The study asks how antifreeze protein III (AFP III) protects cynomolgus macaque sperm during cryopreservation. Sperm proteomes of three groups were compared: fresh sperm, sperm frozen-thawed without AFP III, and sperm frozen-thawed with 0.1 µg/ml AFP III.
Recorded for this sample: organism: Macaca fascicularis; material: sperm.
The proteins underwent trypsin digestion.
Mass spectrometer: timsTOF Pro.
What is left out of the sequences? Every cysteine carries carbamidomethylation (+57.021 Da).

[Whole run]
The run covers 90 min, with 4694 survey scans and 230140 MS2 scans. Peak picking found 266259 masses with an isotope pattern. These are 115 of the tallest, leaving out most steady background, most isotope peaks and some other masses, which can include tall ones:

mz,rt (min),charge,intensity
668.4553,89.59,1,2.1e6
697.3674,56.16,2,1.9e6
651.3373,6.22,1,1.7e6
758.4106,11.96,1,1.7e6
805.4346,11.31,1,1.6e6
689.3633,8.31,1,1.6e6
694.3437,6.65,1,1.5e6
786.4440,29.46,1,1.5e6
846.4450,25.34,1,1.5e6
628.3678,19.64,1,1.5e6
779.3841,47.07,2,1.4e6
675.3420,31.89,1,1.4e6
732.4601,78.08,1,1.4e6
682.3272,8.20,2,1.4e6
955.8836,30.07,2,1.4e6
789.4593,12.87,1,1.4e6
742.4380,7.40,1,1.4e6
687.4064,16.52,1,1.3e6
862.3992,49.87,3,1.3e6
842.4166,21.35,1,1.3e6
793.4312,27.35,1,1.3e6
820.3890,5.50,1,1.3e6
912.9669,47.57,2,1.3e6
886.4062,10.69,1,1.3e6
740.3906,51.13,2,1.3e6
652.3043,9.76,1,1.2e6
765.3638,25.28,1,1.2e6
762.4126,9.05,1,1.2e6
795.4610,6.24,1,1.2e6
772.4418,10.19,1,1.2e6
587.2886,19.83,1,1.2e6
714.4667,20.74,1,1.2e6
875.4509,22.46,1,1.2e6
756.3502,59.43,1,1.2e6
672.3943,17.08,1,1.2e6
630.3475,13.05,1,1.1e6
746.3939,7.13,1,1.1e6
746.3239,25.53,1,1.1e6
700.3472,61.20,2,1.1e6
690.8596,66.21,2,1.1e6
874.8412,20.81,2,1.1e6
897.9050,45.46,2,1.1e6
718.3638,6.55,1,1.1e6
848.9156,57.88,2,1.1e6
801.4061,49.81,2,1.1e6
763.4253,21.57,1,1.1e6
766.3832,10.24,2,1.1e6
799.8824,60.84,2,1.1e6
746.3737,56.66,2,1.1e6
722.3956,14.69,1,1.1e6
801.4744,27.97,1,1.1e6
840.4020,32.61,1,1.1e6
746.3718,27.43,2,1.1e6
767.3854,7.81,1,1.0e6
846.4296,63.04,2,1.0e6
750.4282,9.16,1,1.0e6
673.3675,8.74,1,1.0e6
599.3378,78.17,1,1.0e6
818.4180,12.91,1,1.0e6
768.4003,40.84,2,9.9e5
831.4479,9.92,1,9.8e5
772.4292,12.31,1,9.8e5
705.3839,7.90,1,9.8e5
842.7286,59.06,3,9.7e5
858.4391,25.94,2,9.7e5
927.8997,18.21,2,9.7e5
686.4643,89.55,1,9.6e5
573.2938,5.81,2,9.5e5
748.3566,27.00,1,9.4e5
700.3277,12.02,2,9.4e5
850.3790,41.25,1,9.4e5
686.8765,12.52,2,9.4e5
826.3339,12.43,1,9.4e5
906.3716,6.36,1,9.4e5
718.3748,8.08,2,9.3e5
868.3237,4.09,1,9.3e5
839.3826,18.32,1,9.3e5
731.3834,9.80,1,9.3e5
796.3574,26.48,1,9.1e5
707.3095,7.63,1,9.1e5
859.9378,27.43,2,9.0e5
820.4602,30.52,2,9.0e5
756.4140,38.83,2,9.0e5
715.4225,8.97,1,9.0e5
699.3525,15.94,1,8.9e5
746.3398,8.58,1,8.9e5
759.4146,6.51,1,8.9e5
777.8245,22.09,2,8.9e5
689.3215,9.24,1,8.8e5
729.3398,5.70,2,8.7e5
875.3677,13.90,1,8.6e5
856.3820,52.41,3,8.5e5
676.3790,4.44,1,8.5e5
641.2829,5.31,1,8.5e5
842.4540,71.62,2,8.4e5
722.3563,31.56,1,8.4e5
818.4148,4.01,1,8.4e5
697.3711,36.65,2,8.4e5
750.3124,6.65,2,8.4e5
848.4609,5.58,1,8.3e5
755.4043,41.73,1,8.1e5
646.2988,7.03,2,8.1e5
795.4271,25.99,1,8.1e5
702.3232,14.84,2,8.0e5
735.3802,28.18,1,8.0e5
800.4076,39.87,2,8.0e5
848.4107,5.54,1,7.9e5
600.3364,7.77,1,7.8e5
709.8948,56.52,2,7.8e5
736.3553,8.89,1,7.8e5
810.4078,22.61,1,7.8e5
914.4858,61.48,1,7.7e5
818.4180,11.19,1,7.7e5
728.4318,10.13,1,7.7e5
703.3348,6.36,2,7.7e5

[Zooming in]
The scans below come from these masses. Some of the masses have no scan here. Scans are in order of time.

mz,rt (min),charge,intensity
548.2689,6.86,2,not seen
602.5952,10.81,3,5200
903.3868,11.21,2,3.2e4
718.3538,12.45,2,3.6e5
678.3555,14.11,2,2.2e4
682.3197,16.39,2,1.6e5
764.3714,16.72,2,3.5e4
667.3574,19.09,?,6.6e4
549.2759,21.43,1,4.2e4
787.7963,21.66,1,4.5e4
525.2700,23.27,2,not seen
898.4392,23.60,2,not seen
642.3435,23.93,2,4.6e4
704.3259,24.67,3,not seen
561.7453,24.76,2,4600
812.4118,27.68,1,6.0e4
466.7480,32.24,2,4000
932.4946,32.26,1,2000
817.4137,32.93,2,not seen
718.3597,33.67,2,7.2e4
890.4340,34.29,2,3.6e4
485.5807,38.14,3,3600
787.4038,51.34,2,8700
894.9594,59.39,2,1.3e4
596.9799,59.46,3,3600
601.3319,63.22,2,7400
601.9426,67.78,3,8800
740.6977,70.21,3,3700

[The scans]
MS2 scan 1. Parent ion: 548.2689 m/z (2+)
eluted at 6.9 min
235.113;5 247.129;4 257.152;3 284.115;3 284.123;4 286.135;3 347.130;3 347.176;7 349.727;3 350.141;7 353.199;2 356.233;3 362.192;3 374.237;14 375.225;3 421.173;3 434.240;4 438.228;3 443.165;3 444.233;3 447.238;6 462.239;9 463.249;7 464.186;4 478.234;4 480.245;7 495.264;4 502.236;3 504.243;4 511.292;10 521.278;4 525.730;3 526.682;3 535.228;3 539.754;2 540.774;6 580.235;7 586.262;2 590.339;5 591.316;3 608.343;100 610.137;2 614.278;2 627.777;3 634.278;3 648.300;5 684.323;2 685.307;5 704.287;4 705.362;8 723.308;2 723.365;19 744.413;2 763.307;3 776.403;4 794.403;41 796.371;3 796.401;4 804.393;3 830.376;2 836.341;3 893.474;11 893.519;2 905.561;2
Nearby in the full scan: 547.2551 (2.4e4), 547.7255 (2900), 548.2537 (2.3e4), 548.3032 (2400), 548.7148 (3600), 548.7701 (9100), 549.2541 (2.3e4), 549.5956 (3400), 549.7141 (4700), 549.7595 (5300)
Peak annotations:
| m/z | ion |
|---|---|
| 374.237 | y_3 +NLK |
| 511.292 | y_4 +H |
| 608.343 | y_5 +P |
| 723.365 | y_6 +D |
| 362.192 | y_6++ |
| 794.403 | y_7 +A |
| 893.474 | y_8 +V |
| 447.238 | y_8++ |
| 836.341 | b_8 |
| 591.316 | y_5-NH3 |
| 705.362 | y_6-H2O |
| 776.403 | y_7-H2O |
| 438.228 | y_8-H2O++ |
| 284.123 | b_3-H2O |
| 704.287 | b_7-H2O |
| 539.754 | p-NH3++ |
| 286.135 | VAD internal |
| 350.141 | DPH internal |
| 462.239 | PHNL internal |
Assignment: DSVADPHNLK
Match probability: 0.99

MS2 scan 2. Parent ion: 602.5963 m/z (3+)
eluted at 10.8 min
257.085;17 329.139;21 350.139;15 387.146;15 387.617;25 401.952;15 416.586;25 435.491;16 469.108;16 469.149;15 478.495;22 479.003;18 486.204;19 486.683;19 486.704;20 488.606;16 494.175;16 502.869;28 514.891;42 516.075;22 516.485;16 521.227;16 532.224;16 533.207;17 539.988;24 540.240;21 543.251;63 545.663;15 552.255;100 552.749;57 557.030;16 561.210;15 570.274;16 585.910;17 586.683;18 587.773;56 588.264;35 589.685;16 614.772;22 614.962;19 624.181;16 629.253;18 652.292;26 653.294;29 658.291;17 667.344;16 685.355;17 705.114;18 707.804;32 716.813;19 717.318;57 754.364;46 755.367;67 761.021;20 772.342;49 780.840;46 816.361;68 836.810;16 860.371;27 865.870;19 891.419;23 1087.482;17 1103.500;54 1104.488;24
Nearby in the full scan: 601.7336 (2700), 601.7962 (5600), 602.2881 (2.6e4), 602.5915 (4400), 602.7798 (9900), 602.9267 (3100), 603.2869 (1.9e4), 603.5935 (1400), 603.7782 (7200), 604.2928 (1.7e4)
Peak annotations:
| m/z | ion |
|---|---|
| 754.364 | y_6 |
| 891.419 | y_7 +H |
| 1103.500 | y_9 +PD |
| 552.255 | y_9++ |
| 587.773 | y_10++ +A |
| 652.292 | y_11++ +E |
| 716.813 | y_12++ +E |
| 780.840 | y_13++ +Q |
| 816.361 | y_14++ +A |
| 543.251 | y_9-H2O++ |
| 707.804 | y_12-H2O++ |
| 329.139 | AQE internal |
| 387.146 | QEE internal |
Assignment: SSAQEEAPDHSYESLR
Match probability: 0.99

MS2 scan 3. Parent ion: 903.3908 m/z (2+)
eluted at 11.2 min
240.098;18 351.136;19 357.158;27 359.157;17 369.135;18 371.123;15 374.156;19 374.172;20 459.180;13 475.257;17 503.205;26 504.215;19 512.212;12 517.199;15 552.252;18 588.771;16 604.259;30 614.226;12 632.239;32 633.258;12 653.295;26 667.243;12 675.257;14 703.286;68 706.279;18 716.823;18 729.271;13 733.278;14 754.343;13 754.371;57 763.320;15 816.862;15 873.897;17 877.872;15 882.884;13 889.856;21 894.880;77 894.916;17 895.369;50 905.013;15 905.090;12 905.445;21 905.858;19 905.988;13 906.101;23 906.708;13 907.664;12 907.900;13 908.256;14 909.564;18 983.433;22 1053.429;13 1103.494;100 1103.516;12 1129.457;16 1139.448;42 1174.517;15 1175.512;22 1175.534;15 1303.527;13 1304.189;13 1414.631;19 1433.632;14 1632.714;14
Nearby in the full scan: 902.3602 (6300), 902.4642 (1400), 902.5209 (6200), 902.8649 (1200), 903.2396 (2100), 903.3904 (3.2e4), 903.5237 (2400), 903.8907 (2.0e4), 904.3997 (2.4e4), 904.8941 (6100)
Same neutral mass and time as scan 2, whose y_6, y_9, y_9++ and y_12++ are here too. So this is probably the same peptide, although on its own this scan gives no match.
Peak annotations: nothing assigned
Assignment: not identified

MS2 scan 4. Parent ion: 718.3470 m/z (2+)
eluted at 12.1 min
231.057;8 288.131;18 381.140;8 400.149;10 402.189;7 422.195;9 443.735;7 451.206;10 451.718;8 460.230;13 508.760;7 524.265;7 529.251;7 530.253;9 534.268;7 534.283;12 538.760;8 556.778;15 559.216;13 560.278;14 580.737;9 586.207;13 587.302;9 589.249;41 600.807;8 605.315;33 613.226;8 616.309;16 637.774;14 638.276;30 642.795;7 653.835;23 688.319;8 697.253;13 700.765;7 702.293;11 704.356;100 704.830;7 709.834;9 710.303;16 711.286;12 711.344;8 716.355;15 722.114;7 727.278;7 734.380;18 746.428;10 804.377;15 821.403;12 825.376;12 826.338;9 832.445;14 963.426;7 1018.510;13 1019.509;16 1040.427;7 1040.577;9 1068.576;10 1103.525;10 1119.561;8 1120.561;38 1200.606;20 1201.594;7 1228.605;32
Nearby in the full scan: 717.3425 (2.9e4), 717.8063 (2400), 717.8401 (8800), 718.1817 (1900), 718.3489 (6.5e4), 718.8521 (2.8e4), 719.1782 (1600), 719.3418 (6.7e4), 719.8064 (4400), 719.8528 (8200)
Peak annotations:
| m/z | ion |
|---|---|
| 534.283 | y_5 |
| 605.315 | y_6 +A |
| 832.445 | y_8 +VQ |
| 1018.510 | y_10 +GE |
| 1119.561 | y_11 +T |
| 560.278 | y_11++ |
| 702.293 | b_6 |
| 587.302 | y_6-H2O |
| 716.355 | y_7-NH3 |
| 288.131 | a_2 |
| 1019.509 | y_10 iso1 |
| 1120.561 | y_11 iso1 |
Assignment: WETGEVQAQSATK picked at isotope +1
Match probability: 0.80
Runners-up: other (0.20)

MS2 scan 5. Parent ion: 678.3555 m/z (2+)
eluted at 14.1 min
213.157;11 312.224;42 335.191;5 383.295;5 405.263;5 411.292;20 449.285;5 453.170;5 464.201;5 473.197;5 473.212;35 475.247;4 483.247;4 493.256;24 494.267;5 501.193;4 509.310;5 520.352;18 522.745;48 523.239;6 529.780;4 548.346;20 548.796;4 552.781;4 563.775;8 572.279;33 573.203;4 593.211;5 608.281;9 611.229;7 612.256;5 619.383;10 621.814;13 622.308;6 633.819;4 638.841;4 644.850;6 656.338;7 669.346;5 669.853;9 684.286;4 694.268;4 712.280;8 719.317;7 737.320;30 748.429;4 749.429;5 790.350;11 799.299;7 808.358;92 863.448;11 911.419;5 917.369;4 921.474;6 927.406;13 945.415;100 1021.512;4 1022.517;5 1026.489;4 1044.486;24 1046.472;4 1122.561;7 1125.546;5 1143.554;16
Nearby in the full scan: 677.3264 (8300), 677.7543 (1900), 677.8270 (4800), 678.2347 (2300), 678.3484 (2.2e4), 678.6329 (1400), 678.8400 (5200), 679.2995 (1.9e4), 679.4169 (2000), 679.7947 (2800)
Peak annotations:
| m/z | ion |
|---|---|
| 335.191 | y_3 +TSK |
| 493.256 | y_5 +GT |
| 608.281 | y_6 +D |
| 737.320 | y_7 +E |
| 808.358 | y_8 +A |
| 945.415 | y_9 +H |
| 473.212 | y_9++ |
| 1044.486 | y_10 +V |
| 522.745 | y_10++ |
| 1143.554 | y_11 +V |
| 572.279 | y_11++ |
| 621.814 | y_12++ +V |
| 213.157 | b_2 +LV |
| 312.224 | b_3 +V |
| 411.292 | b_4 +V |
| 548.346 | b_5 +H |
| 619.383 | b_6 +A |
| 748.429 | b_7 +E |
| 863.448 | b_8 +D |
| 1021.512 | b_10 +GT |
| 1122.561 | b_11 +T |
| 475.247 | y_5-H2O |
| 719.317 | y_7-H2O |
| 790.350 | y_8-H2O |
| 927.406 | y_9-H2O |
| 464.201 | y_9-H2O++ |
| 1026.489 | y_10-H2O |
| 1125.546 | y_11-H2O |
| 563.775 | y_11-NH3++ |
| 552.781 | b_11-H2O++ |
| 383.295 | a_4 |
| 520.352 | a_5 |
| 669.346 | p-H2O++ |
| 669.853 | p-NH3++ |
| 453.170 | HAED internal |
| 1022.517 | b_10 iso1 |
Assignment: LVVVHAEDGTTSK
Match probability: 0.99

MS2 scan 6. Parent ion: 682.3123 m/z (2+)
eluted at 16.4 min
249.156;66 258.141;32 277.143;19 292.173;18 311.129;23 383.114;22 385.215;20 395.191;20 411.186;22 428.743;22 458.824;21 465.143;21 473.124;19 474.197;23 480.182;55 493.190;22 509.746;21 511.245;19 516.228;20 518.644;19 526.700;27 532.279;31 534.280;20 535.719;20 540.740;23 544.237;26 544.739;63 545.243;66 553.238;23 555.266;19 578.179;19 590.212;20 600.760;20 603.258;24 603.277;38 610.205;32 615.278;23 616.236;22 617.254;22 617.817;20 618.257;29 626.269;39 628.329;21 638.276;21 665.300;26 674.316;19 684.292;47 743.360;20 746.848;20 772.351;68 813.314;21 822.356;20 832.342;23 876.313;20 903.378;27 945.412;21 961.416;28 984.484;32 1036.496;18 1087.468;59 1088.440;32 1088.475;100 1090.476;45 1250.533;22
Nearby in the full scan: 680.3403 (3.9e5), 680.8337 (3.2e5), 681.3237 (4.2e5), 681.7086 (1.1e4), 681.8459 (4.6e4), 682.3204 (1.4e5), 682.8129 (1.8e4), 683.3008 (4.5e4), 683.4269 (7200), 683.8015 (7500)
Peak annotations:
| m/z | ion |
|---|---|
| 743.360 | y_6 |
| 603.277 | b_6-H2O |
Assignment: TSTPAYCPVPDR
Match probability: 0.25
Runners-up: EDAGVICSAAQSR (0.05); other (0.70)

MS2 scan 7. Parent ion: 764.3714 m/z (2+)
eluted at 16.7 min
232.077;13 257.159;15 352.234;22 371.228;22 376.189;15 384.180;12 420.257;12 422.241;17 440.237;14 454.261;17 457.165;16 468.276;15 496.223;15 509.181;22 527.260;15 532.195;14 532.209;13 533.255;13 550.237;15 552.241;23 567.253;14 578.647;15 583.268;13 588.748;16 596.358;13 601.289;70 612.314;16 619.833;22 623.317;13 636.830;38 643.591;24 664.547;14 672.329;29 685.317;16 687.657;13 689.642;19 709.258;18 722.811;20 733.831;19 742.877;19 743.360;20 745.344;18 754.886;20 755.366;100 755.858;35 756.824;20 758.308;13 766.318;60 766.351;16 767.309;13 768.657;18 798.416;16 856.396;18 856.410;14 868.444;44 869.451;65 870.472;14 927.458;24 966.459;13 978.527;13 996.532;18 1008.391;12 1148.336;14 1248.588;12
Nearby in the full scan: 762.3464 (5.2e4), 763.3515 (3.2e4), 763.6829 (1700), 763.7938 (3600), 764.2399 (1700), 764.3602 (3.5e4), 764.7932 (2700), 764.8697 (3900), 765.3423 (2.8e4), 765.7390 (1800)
Peak annotations:
| m/z | ion |
|---|---|
| 376.189 | y_3 +NDK |
| 601.289 | y_5 +PQ |
| 672.329 | y_6 +A |
| 868.444 | y_8 +PV |
| 996.532 | y_9 +K |
| 619.833 | y_11++ +LE |
| 532.209 | b_4 |
| 856.410 | b_7 +KPV |
| 927.458 | b_8 +A |
| 583.268 | y_5-H2O |
| 978.527 | y_9-H2O |
| 1248.588 | b_11-H2O |
| 755.366 | p-H2O++ |
| 755.858 | p-NH3++ |
| 371.228 | LEK internal |
| 454.261 | EKPV internal |
| 468.276 | LEKP internal |
Assignment: ECLEKPVAPQNDK
Match probability: 0.98

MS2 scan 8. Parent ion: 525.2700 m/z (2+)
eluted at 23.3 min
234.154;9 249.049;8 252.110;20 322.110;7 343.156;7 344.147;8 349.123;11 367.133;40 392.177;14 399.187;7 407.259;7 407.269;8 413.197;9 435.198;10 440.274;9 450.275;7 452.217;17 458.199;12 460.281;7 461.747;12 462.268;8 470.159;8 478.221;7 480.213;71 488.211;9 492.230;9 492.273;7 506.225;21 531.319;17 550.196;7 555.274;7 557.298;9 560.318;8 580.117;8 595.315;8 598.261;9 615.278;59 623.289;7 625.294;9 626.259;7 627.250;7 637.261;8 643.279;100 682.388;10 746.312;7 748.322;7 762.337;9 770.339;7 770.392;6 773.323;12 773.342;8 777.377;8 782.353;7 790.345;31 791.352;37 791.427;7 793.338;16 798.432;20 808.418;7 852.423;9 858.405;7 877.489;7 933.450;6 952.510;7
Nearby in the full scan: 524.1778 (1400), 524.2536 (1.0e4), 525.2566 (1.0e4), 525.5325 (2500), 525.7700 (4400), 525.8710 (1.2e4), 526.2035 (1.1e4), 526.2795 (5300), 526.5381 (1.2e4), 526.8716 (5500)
Peak annotations:
| m/z | ion |
|---|---|
| 407.259 | y_3 +FIK |
| 798.432 | y_6 +DLY |
| 252.110 | b_2 +HN |
| 367.133 | b_3 +D |
| 480.213 | b_4 +L |
| 643.279 | b_5 +Y |
| 790.345 | b_6 +F |
| 452.217 | b_7++ +I |
| 349.123 | b_3-H2O |
| 773.323 | b_6-NH3 |
| 343.156 | NDL internal |
| 392.177 | DLY internal |
Assignment: HNDLYFIK
Match probability: 0.99

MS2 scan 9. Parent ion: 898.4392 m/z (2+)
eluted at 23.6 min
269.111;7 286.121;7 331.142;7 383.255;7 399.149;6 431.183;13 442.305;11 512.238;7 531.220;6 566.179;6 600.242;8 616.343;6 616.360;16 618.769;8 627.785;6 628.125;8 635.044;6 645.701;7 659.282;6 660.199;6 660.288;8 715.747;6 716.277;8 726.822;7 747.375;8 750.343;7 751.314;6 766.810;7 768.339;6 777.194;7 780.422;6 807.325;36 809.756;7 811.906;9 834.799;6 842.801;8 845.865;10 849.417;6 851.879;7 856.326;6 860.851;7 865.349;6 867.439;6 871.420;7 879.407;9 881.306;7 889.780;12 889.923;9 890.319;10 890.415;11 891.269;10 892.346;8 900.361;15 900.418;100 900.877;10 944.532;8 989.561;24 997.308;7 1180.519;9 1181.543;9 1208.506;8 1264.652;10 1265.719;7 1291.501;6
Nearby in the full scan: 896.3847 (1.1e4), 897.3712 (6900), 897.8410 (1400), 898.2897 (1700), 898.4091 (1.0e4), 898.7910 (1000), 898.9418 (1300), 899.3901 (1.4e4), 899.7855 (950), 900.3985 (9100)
Peak annotations:
| m/z | ion |
|---|---|
| 442.305 | y_4 |
| 616.360 | y_6 +SS |
| 989.561 | y_9 +PLY |
| 1264.652 | y_11 +QM[+15.9949] |
| 747.375 | y_14++ +GAT |
| 431.183 | b_5 |
| 660.288 | b_7 +TQ |
| 807.325 | b_8 +M[+15.9949] |
| 1180.519 | b_11 +PLY |
| 889.923 | p-NH3++ |
Assignment: SSQGATQM[+15.9949]PLYSSPVVK
Match probability: 0.90

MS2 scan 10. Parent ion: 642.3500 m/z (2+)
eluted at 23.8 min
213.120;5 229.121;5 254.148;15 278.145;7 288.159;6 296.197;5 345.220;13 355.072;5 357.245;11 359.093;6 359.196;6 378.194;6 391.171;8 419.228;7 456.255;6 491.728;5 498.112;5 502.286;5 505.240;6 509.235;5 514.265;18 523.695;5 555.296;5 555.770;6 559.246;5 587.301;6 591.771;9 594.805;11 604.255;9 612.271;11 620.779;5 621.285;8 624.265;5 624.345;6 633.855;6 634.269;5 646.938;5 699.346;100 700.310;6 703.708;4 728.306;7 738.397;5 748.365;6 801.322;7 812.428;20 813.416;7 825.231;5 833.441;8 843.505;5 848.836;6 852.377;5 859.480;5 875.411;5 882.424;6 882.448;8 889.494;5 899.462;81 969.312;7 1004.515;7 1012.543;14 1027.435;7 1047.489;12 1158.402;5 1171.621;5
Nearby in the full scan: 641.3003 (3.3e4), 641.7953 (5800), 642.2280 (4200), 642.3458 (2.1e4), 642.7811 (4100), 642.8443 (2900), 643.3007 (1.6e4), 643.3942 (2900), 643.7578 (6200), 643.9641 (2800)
Peak annotations:
| m/z | ion |
|---|---|
| 514.265 | y_5 |
| 699.346 | y_7 +GQ |
| 812.428 | y_8 +L |
| 899.462 | y_9 +S |
| 1012.543 | b_11 |
| 882.424 | y_9-NH3 |
| 254.148 | b_3-H2O |
Assignment: LSAISLGQGQGPR
Match probability: 0.90

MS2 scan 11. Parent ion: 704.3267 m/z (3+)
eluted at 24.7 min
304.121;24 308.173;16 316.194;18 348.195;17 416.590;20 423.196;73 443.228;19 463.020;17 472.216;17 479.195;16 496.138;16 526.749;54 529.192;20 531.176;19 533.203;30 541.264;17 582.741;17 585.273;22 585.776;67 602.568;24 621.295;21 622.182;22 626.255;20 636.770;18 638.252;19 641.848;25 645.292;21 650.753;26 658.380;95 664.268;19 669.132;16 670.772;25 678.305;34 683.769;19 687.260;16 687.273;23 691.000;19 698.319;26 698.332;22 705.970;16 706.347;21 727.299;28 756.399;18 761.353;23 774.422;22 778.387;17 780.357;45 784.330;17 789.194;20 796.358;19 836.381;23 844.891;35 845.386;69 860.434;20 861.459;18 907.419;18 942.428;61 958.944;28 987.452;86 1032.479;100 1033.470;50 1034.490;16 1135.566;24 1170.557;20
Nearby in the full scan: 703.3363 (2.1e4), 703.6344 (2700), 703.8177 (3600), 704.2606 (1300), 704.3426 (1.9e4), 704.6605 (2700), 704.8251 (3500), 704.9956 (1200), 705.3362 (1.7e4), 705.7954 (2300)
Peak annotations:
| m/z | ion |
|---|---|
| 658.380 | y_5 |
| 860.434 | y_7 +SD |
| 1032.479 | y_9 +GD |
| 585.273 | y_10++ +H |
| 796.358 | y_14++ |
| 844.891 | y_15++ +P |
| 958.944 | y_17++ +ID |
| 987.452 | y_18++ +G |
| 308.173 | b_3 +HGI |
| 423.196 | b_4 +D |
| 621.295 | b_6 +PT |
| 678.305 | b_7 +G |
| 942.428 | b_9 +TY |
| 626.255 | b_12++ +HGD |
| 727.299 | b_14++ +SD |
| 756.399 | y_6-NH3 |
| 836.381 | y_15-NH3++ |
| 761.353 | b_8-H2O |
| 698.332 | p-H2O+++ |
| 845.386 | y_15++ iso1 |
Assignment: HGIDPTGTYHGDSDLQLER
Match probability: 0.99

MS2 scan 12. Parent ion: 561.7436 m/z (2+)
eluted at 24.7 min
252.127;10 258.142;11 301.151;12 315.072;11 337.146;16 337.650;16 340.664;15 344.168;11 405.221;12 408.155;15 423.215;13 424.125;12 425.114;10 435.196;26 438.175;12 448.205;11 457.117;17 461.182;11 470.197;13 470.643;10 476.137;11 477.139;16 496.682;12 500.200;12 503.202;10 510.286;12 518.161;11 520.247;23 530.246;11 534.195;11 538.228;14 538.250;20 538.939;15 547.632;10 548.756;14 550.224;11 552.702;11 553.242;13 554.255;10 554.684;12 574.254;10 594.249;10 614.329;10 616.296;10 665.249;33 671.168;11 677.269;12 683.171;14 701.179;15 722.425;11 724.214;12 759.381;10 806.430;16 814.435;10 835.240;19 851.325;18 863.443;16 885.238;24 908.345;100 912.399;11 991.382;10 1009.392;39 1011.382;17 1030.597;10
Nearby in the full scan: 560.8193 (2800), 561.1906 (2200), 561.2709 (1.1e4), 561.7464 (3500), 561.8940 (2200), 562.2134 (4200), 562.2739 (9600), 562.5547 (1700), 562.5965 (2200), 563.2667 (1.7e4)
Peak annotations:
| m/z | ion |
|---|---|
| 435.196 | y_3 +MER |
| 550.224 | y_4 +D |
| 665.249 | y_5 +D |
| 851.325 | y_6 +W |
| 908.345 | y_7 +G |
| 1009.392 | y_8 +T |
| 991.382 | y_8-H2O |
| 496.682 | y_8-NH3++ |
Assignment: ITGWDDMER
Match probability: 0.99

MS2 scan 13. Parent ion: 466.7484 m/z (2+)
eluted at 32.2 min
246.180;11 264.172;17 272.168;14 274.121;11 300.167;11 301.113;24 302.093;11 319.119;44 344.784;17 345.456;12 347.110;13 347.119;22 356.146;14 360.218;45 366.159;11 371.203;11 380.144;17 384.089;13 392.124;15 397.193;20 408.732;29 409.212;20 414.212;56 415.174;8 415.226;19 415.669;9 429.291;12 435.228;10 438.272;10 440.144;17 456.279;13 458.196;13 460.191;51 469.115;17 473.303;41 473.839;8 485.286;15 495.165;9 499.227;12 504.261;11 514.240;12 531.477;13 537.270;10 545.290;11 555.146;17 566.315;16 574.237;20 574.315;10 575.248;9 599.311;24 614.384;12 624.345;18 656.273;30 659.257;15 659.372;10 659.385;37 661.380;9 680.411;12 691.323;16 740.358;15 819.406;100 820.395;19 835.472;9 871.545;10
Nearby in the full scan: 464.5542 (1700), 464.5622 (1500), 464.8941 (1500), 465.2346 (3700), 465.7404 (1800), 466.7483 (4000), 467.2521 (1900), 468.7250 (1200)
Peak annotations:
| m/z | ion |
|---|---|
| 246.180 | y_2 +VK |
| 360.218 | y_3 +N |
| 473.303 | y_4 +I |
| 659.385 | y_5 +W |
| 819.406 | y_6 +C |
| 274.121 | b_2 +IC |
| 460.191 | b_3 +W |
| 456.279 | y_4-NH3 |
| 414.212 | WIN internal |
| 574.237 | CWIN internal |
Assignment: ICWINVK
Match probability: 0.99

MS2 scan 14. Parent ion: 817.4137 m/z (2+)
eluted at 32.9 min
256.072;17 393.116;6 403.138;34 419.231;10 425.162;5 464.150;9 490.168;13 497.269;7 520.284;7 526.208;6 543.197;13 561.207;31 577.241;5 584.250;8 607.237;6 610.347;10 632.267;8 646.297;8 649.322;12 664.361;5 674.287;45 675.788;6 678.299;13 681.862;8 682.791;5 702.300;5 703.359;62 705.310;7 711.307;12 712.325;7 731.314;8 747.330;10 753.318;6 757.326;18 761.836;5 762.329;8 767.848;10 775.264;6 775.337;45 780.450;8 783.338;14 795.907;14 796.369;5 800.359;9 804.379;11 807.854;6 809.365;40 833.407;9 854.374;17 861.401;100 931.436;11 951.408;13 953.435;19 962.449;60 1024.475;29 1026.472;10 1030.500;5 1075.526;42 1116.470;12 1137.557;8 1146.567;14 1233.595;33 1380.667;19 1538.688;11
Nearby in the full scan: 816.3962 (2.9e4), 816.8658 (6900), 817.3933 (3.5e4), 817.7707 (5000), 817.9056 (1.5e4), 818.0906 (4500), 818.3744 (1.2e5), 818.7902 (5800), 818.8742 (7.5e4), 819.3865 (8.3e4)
Peak annotations:
| m/z | ion |
|---|---|
| 584.250 | y_4 |
| 783.338 | y_6 +AQ |
| 854.374 | y_7 +A |
| 953.435 | y_8 +V |
| 1024.475 | y_9 +A |
| 1137.557 | y_10 +I |
| 703.359 | y_12++ +PK[+43.0058] |
| 497.269 | b_4 |
| 610.347 | b_5 +I |
| 780.450 | b_7 +AV |
| 664.361 | b_6-NH3 |
Assignment: LDPK[+43.0058]IAVAAQNCYK
Match probability: 0.40
Runners-up: other (0.60)

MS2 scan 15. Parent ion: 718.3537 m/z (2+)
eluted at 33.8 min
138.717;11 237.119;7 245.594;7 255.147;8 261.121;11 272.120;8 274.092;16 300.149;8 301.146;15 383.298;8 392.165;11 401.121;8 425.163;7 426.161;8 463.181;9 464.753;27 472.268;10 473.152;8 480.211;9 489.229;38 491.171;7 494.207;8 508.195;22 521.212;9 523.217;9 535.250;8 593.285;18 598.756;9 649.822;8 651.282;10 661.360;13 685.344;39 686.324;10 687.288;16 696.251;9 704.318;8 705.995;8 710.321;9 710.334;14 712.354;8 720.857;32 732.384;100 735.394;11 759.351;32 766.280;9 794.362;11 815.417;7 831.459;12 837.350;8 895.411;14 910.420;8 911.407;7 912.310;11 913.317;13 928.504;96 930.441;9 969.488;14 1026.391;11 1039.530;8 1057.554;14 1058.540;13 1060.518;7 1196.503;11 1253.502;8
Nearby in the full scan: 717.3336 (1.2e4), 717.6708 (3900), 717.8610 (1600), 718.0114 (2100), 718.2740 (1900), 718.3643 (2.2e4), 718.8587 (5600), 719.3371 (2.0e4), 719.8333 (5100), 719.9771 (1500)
Peak annotations:
| m/z | ion |
|---|---|
| 472.268 | y_4 |
| 732.384 | y_6 +PY |
| 831.459 | y_7 +V |
| 928.504 | y_8 +P |
| 464.753 | y_8++ |
| 1057.554 | y_9 +E |
| 508.195 | b_4 |
| 704.318 | b_6 +PV |
| 1039.530 | y_9-H2O |
| 491.171 | b_4-NH3 |
| 686.324 | b_6-H2O |
| 687.288 | b_6-NH3 |
| 1060.518 | b_9-NH3 |
| 237.119 | a_2 |
| 489.229 | PYID internal |
| 685.344 | PVPYID internal |
Assignment: TYNEPVPYIDPK
Match probability: 0.90

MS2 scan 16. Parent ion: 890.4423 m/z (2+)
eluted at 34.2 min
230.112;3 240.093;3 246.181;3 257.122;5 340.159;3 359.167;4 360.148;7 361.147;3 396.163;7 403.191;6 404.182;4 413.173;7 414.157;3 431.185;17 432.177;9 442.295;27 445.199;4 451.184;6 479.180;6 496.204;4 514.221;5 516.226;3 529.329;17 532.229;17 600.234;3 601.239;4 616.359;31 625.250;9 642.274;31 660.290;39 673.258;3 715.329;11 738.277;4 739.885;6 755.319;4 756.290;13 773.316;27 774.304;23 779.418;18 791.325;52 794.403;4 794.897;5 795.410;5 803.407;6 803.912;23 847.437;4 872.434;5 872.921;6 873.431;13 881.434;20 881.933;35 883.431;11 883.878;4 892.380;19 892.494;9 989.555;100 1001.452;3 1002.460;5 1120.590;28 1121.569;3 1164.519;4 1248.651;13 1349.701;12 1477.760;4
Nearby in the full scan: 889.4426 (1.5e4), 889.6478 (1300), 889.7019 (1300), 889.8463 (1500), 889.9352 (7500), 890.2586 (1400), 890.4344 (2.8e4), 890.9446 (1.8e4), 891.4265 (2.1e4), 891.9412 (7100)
Relative to scan 9, the neutral mass is about 15.99 Da lighter. The peaks in common include scan 9's b_5, b_7, y_4, y_6 and y_9. Shifted by that mass: scan 9's b_8 to 791.325, b_11 to 1164.519, y_11 to 1248.651.
Peak annotations:
| m/z | ion |
|---|---|
| 246.181 | y_2 +VK |
| 442.295 | y_4 +PV |
| 529.329 | y_5 +S |
| 616.359 | y_6 +S |
| 779.418 | y_7 +Y |
| 892.494 | y_8 +L |
| 989.555 | y_9 +P |
| 1120.590 | y_10 +M |
| 1248.651 | y_11 +Q |
| 1349.701 | y_12 +T |
| 1477.760 | y_14 +GA |
| 803.407 | y_15++ +Q |
| 360.148 | b_4 |
| 431.185 | b_5 +A |
| 532.229 | b_6 +T |
| 660.290 | b_7 +Q |
| 791.325 | b_8 +M |
| 1001.452 | b_10 +PL |
| 1164.519 | b_11 +Y |
| 794.403 | y_15-H2O++ |
| 794.897 | y_15-NH3++ |
| 413.173 | b_5-H2O |
| 414.157 | b_5-NH3 |
| 514.221 | b_6-H2O |
| 642.274 | b_7-H2O |
| 773.316 | b_8-H2O |
| 774.304 | b_8-NH3 |
| 403.191 | a_5 |
| 881.434 | p-H2O++ |
| 881.933 | p-NH3++ |
| 230.112 | TQ internal |
| 257.122 | QGA internal |
| 361.147 | TQM internal |
Assignment: SSQGATQMPLYSSPVVK
Match probability: 0.99

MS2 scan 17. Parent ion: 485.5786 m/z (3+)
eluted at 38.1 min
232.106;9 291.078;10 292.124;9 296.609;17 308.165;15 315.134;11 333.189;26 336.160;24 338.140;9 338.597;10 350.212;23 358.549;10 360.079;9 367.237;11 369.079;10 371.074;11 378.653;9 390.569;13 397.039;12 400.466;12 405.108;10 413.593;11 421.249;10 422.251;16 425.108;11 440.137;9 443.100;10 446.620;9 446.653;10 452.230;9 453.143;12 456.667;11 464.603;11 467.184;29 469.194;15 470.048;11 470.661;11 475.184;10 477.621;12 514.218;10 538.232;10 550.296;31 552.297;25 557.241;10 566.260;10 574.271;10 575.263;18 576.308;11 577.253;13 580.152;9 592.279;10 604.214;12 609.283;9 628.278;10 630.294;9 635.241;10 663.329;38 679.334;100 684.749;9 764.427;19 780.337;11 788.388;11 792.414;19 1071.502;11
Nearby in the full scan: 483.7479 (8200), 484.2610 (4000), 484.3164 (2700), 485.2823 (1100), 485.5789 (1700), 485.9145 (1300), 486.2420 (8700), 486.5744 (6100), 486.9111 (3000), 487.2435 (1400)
Peak annotations:
| m/z | ion |
|---|---|
| 333.189 | y_2 +WK |
| 592.279 | y_4 +QM |
| 663.329 | y_5 +A |
| 350.212 | b_3 +IVH |
| 421.249 | b_4 +A |
| 550.296 | b_5 +E |
| 679.334 | b_6 +E |
| 792.414 | b_7 +L |
| 574.271 | y_4-H2O |
| 575.263 | y_4-NH3 |
| 764.427 | a_7 |
| 338.140 | HAE internal |
| 467.184 | HAEE internal |
Assignment: IVHAEELAQMWK
Match probability: 0.99

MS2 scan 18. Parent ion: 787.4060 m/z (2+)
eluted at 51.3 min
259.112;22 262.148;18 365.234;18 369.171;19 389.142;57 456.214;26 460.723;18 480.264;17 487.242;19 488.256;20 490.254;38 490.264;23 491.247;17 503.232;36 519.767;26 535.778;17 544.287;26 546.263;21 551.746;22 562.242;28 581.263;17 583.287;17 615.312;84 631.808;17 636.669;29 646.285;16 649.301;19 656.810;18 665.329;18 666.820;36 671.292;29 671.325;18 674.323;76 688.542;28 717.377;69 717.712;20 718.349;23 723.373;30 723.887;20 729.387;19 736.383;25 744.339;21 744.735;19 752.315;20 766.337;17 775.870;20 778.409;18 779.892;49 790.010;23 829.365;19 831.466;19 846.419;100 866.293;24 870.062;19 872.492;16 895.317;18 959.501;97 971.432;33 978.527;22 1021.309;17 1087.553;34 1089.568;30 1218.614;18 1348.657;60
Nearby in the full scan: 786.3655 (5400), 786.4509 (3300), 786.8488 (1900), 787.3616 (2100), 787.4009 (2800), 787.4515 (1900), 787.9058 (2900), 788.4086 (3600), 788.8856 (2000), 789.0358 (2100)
Peak annotations:
| m/z | ion |
|---|---|
| 262.148 | y_2 +SR |
| 490.264 | y_4 +EV |
| 717.377 | y_6 +NL |
| 846.419 | y_7 +E |
| 959.501 | y_8 +I |
| 480.264 | y_8++ |
| 1087.553 | y_9 +Q |
| 544.287 | y_9++ |
| 674.323 | y_11++ +ME |
| 615.312 | b_5 |
| 535.778 | y_9-NH3++ |
| 665.329 | y_11-H2O++ |
| 778.409 | p-H2O++ |
| 389.142 | MEQ internal |
Assignment: IIMEQIENLEVSR
Match probability: 0.99

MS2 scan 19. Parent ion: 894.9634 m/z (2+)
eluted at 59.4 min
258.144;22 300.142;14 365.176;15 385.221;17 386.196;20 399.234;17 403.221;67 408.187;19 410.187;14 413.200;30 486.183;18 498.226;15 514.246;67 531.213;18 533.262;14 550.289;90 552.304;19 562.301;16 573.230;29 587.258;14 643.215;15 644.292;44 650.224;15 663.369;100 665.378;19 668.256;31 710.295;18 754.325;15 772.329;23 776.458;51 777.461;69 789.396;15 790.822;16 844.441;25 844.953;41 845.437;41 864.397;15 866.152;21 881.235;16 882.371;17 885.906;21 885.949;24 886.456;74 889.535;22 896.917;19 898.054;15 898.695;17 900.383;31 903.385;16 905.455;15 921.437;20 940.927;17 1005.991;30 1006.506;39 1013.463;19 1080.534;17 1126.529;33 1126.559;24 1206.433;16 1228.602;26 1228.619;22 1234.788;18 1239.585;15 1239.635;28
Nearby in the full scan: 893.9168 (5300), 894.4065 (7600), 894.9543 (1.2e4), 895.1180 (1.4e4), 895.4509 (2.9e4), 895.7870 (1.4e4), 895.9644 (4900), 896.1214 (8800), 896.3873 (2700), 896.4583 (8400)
Peak annotations:
| m/z | ion |
|---|---|
| 403.221 | y_3 +QQK |
| 550.289 | y_4 +F |
| 663.369 | y_5 +L |
| 776.458 | y_6 +L |
| 889.535 | y_7 +L |
| 844.441 | y_14++ |
| 514.246 | b_5 |
| 772.329 | b_7 +EE |
| 900.383 | b_8 +Q |
| 1013.463 | b_9 +L |
| 1126.559 | b_10 +L |
| 1239.635 | b_11 +L |
| 258.144 | y_2-NH3 |
| 386.196 | y_3-NH3 |
| 533.262 | y_4-NH3 |
| 754.325 | b_7-H2O |
| 882.371 | b_8-H2O |
| 885.949 | p-H2O++ |
| 886.456 | p-NH3++ |
| 413.200 | PLSD internal |
Assignment: TPLSDEEQLLLFQQK
Match probability: 0.99

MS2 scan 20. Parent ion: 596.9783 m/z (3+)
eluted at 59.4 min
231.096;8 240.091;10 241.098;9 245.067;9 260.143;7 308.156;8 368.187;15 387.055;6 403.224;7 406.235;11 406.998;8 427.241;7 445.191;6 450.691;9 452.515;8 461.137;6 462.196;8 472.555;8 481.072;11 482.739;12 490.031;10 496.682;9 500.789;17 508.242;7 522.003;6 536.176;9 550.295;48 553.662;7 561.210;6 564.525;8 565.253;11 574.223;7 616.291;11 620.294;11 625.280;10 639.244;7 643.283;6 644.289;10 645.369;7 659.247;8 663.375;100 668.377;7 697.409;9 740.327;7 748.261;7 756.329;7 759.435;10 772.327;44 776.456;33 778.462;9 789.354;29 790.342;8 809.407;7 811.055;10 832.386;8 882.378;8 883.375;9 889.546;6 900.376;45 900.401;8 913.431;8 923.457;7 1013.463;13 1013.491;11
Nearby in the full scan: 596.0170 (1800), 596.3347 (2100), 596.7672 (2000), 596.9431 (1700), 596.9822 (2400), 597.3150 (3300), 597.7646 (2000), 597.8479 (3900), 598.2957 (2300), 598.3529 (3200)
Same neutral mass as scan 19, in a different charge state and at about the same time. Recurring here: scan 19's b_7, b_8, y_3, y_4, y_5, y_6 and y_7.
Peak annotations:
| m/z | ion |
|---|---|
| 403.224 | y_3 +QQK |
| 550.295 | y_4 +F |
| 663.375 | y_5 +L |
| 776.456 | y_6 +L |
| 889.546 | y_7 +L |
| 643.283 | b_6 |
| 772.327 | b_7 +E |
| 900.401 | b_8 +Q |
| 1013.491 | b_9 +L |
| 759.435 | y_6-NH3 |
| 500.789 | y_8-NH3++ |
| 625.280 | b_6-H2O |
| 882.378 | b_8-H2O |
| 883.375 | b_8-NH3 |
| 445.191 | LSDE internal |
Assignment: TPLSDEEQLLLFQQK
Match probability: 0.99

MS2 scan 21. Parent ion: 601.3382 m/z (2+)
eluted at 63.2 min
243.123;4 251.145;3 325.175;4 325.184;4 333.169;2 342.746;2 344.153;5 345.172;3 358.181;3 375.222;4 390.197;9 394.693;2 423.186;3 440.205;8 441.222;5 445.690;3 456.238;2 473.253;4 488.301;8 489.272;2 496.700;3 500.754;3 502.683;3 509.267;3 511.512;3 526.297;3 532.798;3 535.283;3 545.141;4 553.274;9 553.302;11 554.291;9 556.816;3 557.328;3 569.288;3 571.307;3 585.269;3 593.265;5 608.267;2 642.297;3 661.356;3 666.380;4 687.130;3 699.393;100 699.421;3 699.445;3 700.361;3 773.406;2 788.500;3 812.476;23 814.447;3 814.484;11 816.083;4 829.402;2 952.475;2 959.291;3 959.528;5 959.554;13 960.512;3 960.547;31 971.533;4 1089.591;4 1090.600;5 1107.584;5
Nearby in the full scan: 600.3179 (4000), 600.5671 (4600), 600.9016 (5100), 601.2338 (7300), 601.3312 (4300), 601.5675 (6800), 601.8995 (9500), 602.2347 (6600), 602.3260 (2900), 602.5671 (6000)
Peak annotations:
| m/z | ion |
|---|---|
| 375.222 | y_3 +DIK |
| 488.301 | y_4 +L |
| 699.393 | y_6 +PN |
| 812.476 | y_7 +L |
| 390.197 | b_3 +LEF |
| 325.184 | LPN internal |
| 440.205 | PNLD internal |
| 456.238 | NLDI internal |
Assignment: LEFLPNLDIK
Match probability: 0.98

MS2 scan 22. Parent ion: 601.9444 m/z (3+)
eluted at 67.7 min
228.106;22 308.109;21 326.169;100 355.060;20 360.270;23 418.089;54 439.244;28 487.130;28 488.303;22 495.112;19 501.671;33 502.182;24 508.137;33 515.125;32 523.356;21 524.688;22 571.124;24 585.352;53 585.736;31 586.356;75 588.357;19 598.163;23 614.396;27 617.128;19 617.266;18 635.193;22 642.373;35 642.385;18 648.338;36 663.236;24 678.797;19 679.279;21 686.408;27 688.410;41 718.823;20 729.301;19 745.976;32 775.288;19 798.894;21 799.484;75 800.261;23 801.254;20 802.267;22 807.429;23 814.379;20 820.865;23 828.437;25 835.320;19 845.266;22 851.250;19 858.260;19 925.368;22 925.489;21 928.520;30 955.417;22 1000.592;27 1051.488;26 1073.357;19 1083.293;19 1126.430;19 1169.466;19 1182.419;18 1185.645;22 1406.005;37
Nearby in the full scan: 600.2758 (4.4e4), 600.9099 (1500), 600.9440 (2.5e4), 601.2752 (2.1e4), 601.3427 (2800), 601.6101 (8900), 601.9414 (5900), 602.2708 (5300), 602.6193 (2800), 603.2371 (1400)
Peak annotations: nothing assigned
Assignment: unassigned

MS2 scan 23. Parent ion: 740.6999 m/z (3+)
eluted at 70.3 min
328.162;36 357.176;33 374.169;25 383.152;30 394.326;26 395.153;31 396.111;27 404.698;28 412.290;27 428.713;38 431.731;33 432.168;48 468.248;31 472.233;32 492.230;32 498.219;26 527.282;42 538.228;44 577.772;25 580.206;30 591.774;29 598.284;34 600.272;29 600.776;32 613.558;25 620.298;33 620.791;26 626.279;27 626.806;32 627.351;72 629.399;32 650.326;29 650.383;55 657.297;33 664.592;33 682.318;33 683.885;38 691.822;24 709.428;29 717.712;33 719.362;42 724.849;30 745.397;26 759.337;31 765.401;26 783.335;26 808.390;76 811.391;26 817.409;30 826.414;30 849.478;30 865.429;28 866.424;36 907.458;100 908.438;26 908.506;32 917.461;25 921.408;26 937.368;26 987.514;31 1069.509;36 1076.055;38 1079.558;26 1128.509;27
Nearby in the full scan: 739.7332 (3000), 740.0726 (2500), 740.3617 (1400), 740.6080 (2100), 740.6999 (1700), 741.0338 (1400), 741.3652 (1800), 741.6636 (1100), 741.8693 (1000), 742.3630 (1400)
Peak annotations: nothing assigned
Assignment: unassigned

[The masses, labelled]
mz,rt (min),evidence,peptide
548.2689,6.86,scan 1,DSVADPHNLK
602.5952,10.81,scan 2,SSAQEEAPDHSYESLR
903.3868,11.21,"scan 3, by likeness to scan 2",SSAQEEAPDHSYESLR
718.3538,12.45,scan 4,WETGEVQAQSATK picked at isotope +1 (uncertain)
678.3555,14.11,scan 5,LVVVHAEDGTTSK
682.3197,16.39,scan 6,TSTPAYCPVPDR (only a guess)
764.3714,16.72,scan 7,ECLEKPVAPQNDK
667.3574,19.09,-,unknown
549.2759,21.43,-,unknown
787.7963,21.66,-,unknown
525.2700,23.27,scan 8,HNDLYFIK
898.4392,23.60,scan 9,SSQGATQM[+15.9949]PLYSSPVVK
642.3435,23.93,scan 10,LSAISLGQGQGPR
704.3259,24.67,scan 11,HGIDPTGTYHGDSDLQLER
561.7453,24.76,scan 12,ITGWDDMER
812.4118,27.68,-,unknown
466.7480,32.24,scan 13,ICWINVK
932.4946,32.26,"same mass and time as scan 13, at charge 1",ICWINVK
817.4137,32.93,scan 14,LDPK[+43.0058]IAVAAQNCYK (only a guess)
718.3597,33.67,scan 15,TYNEPVPYIDPK
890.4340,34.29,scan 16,SSQGATQMPLYSSPVVK
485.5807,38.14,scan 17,IVHAEELAQMWK
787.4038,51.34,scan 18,IIMEQIENLEVSR
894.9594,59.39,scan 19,TPLSDEEQLLLFQQK
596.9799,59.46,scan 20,TPLSDEEQLLLFQQK
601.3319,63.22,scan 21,LEFLPNLDIK
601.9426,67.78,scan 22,unknown
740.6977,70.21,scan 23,unknown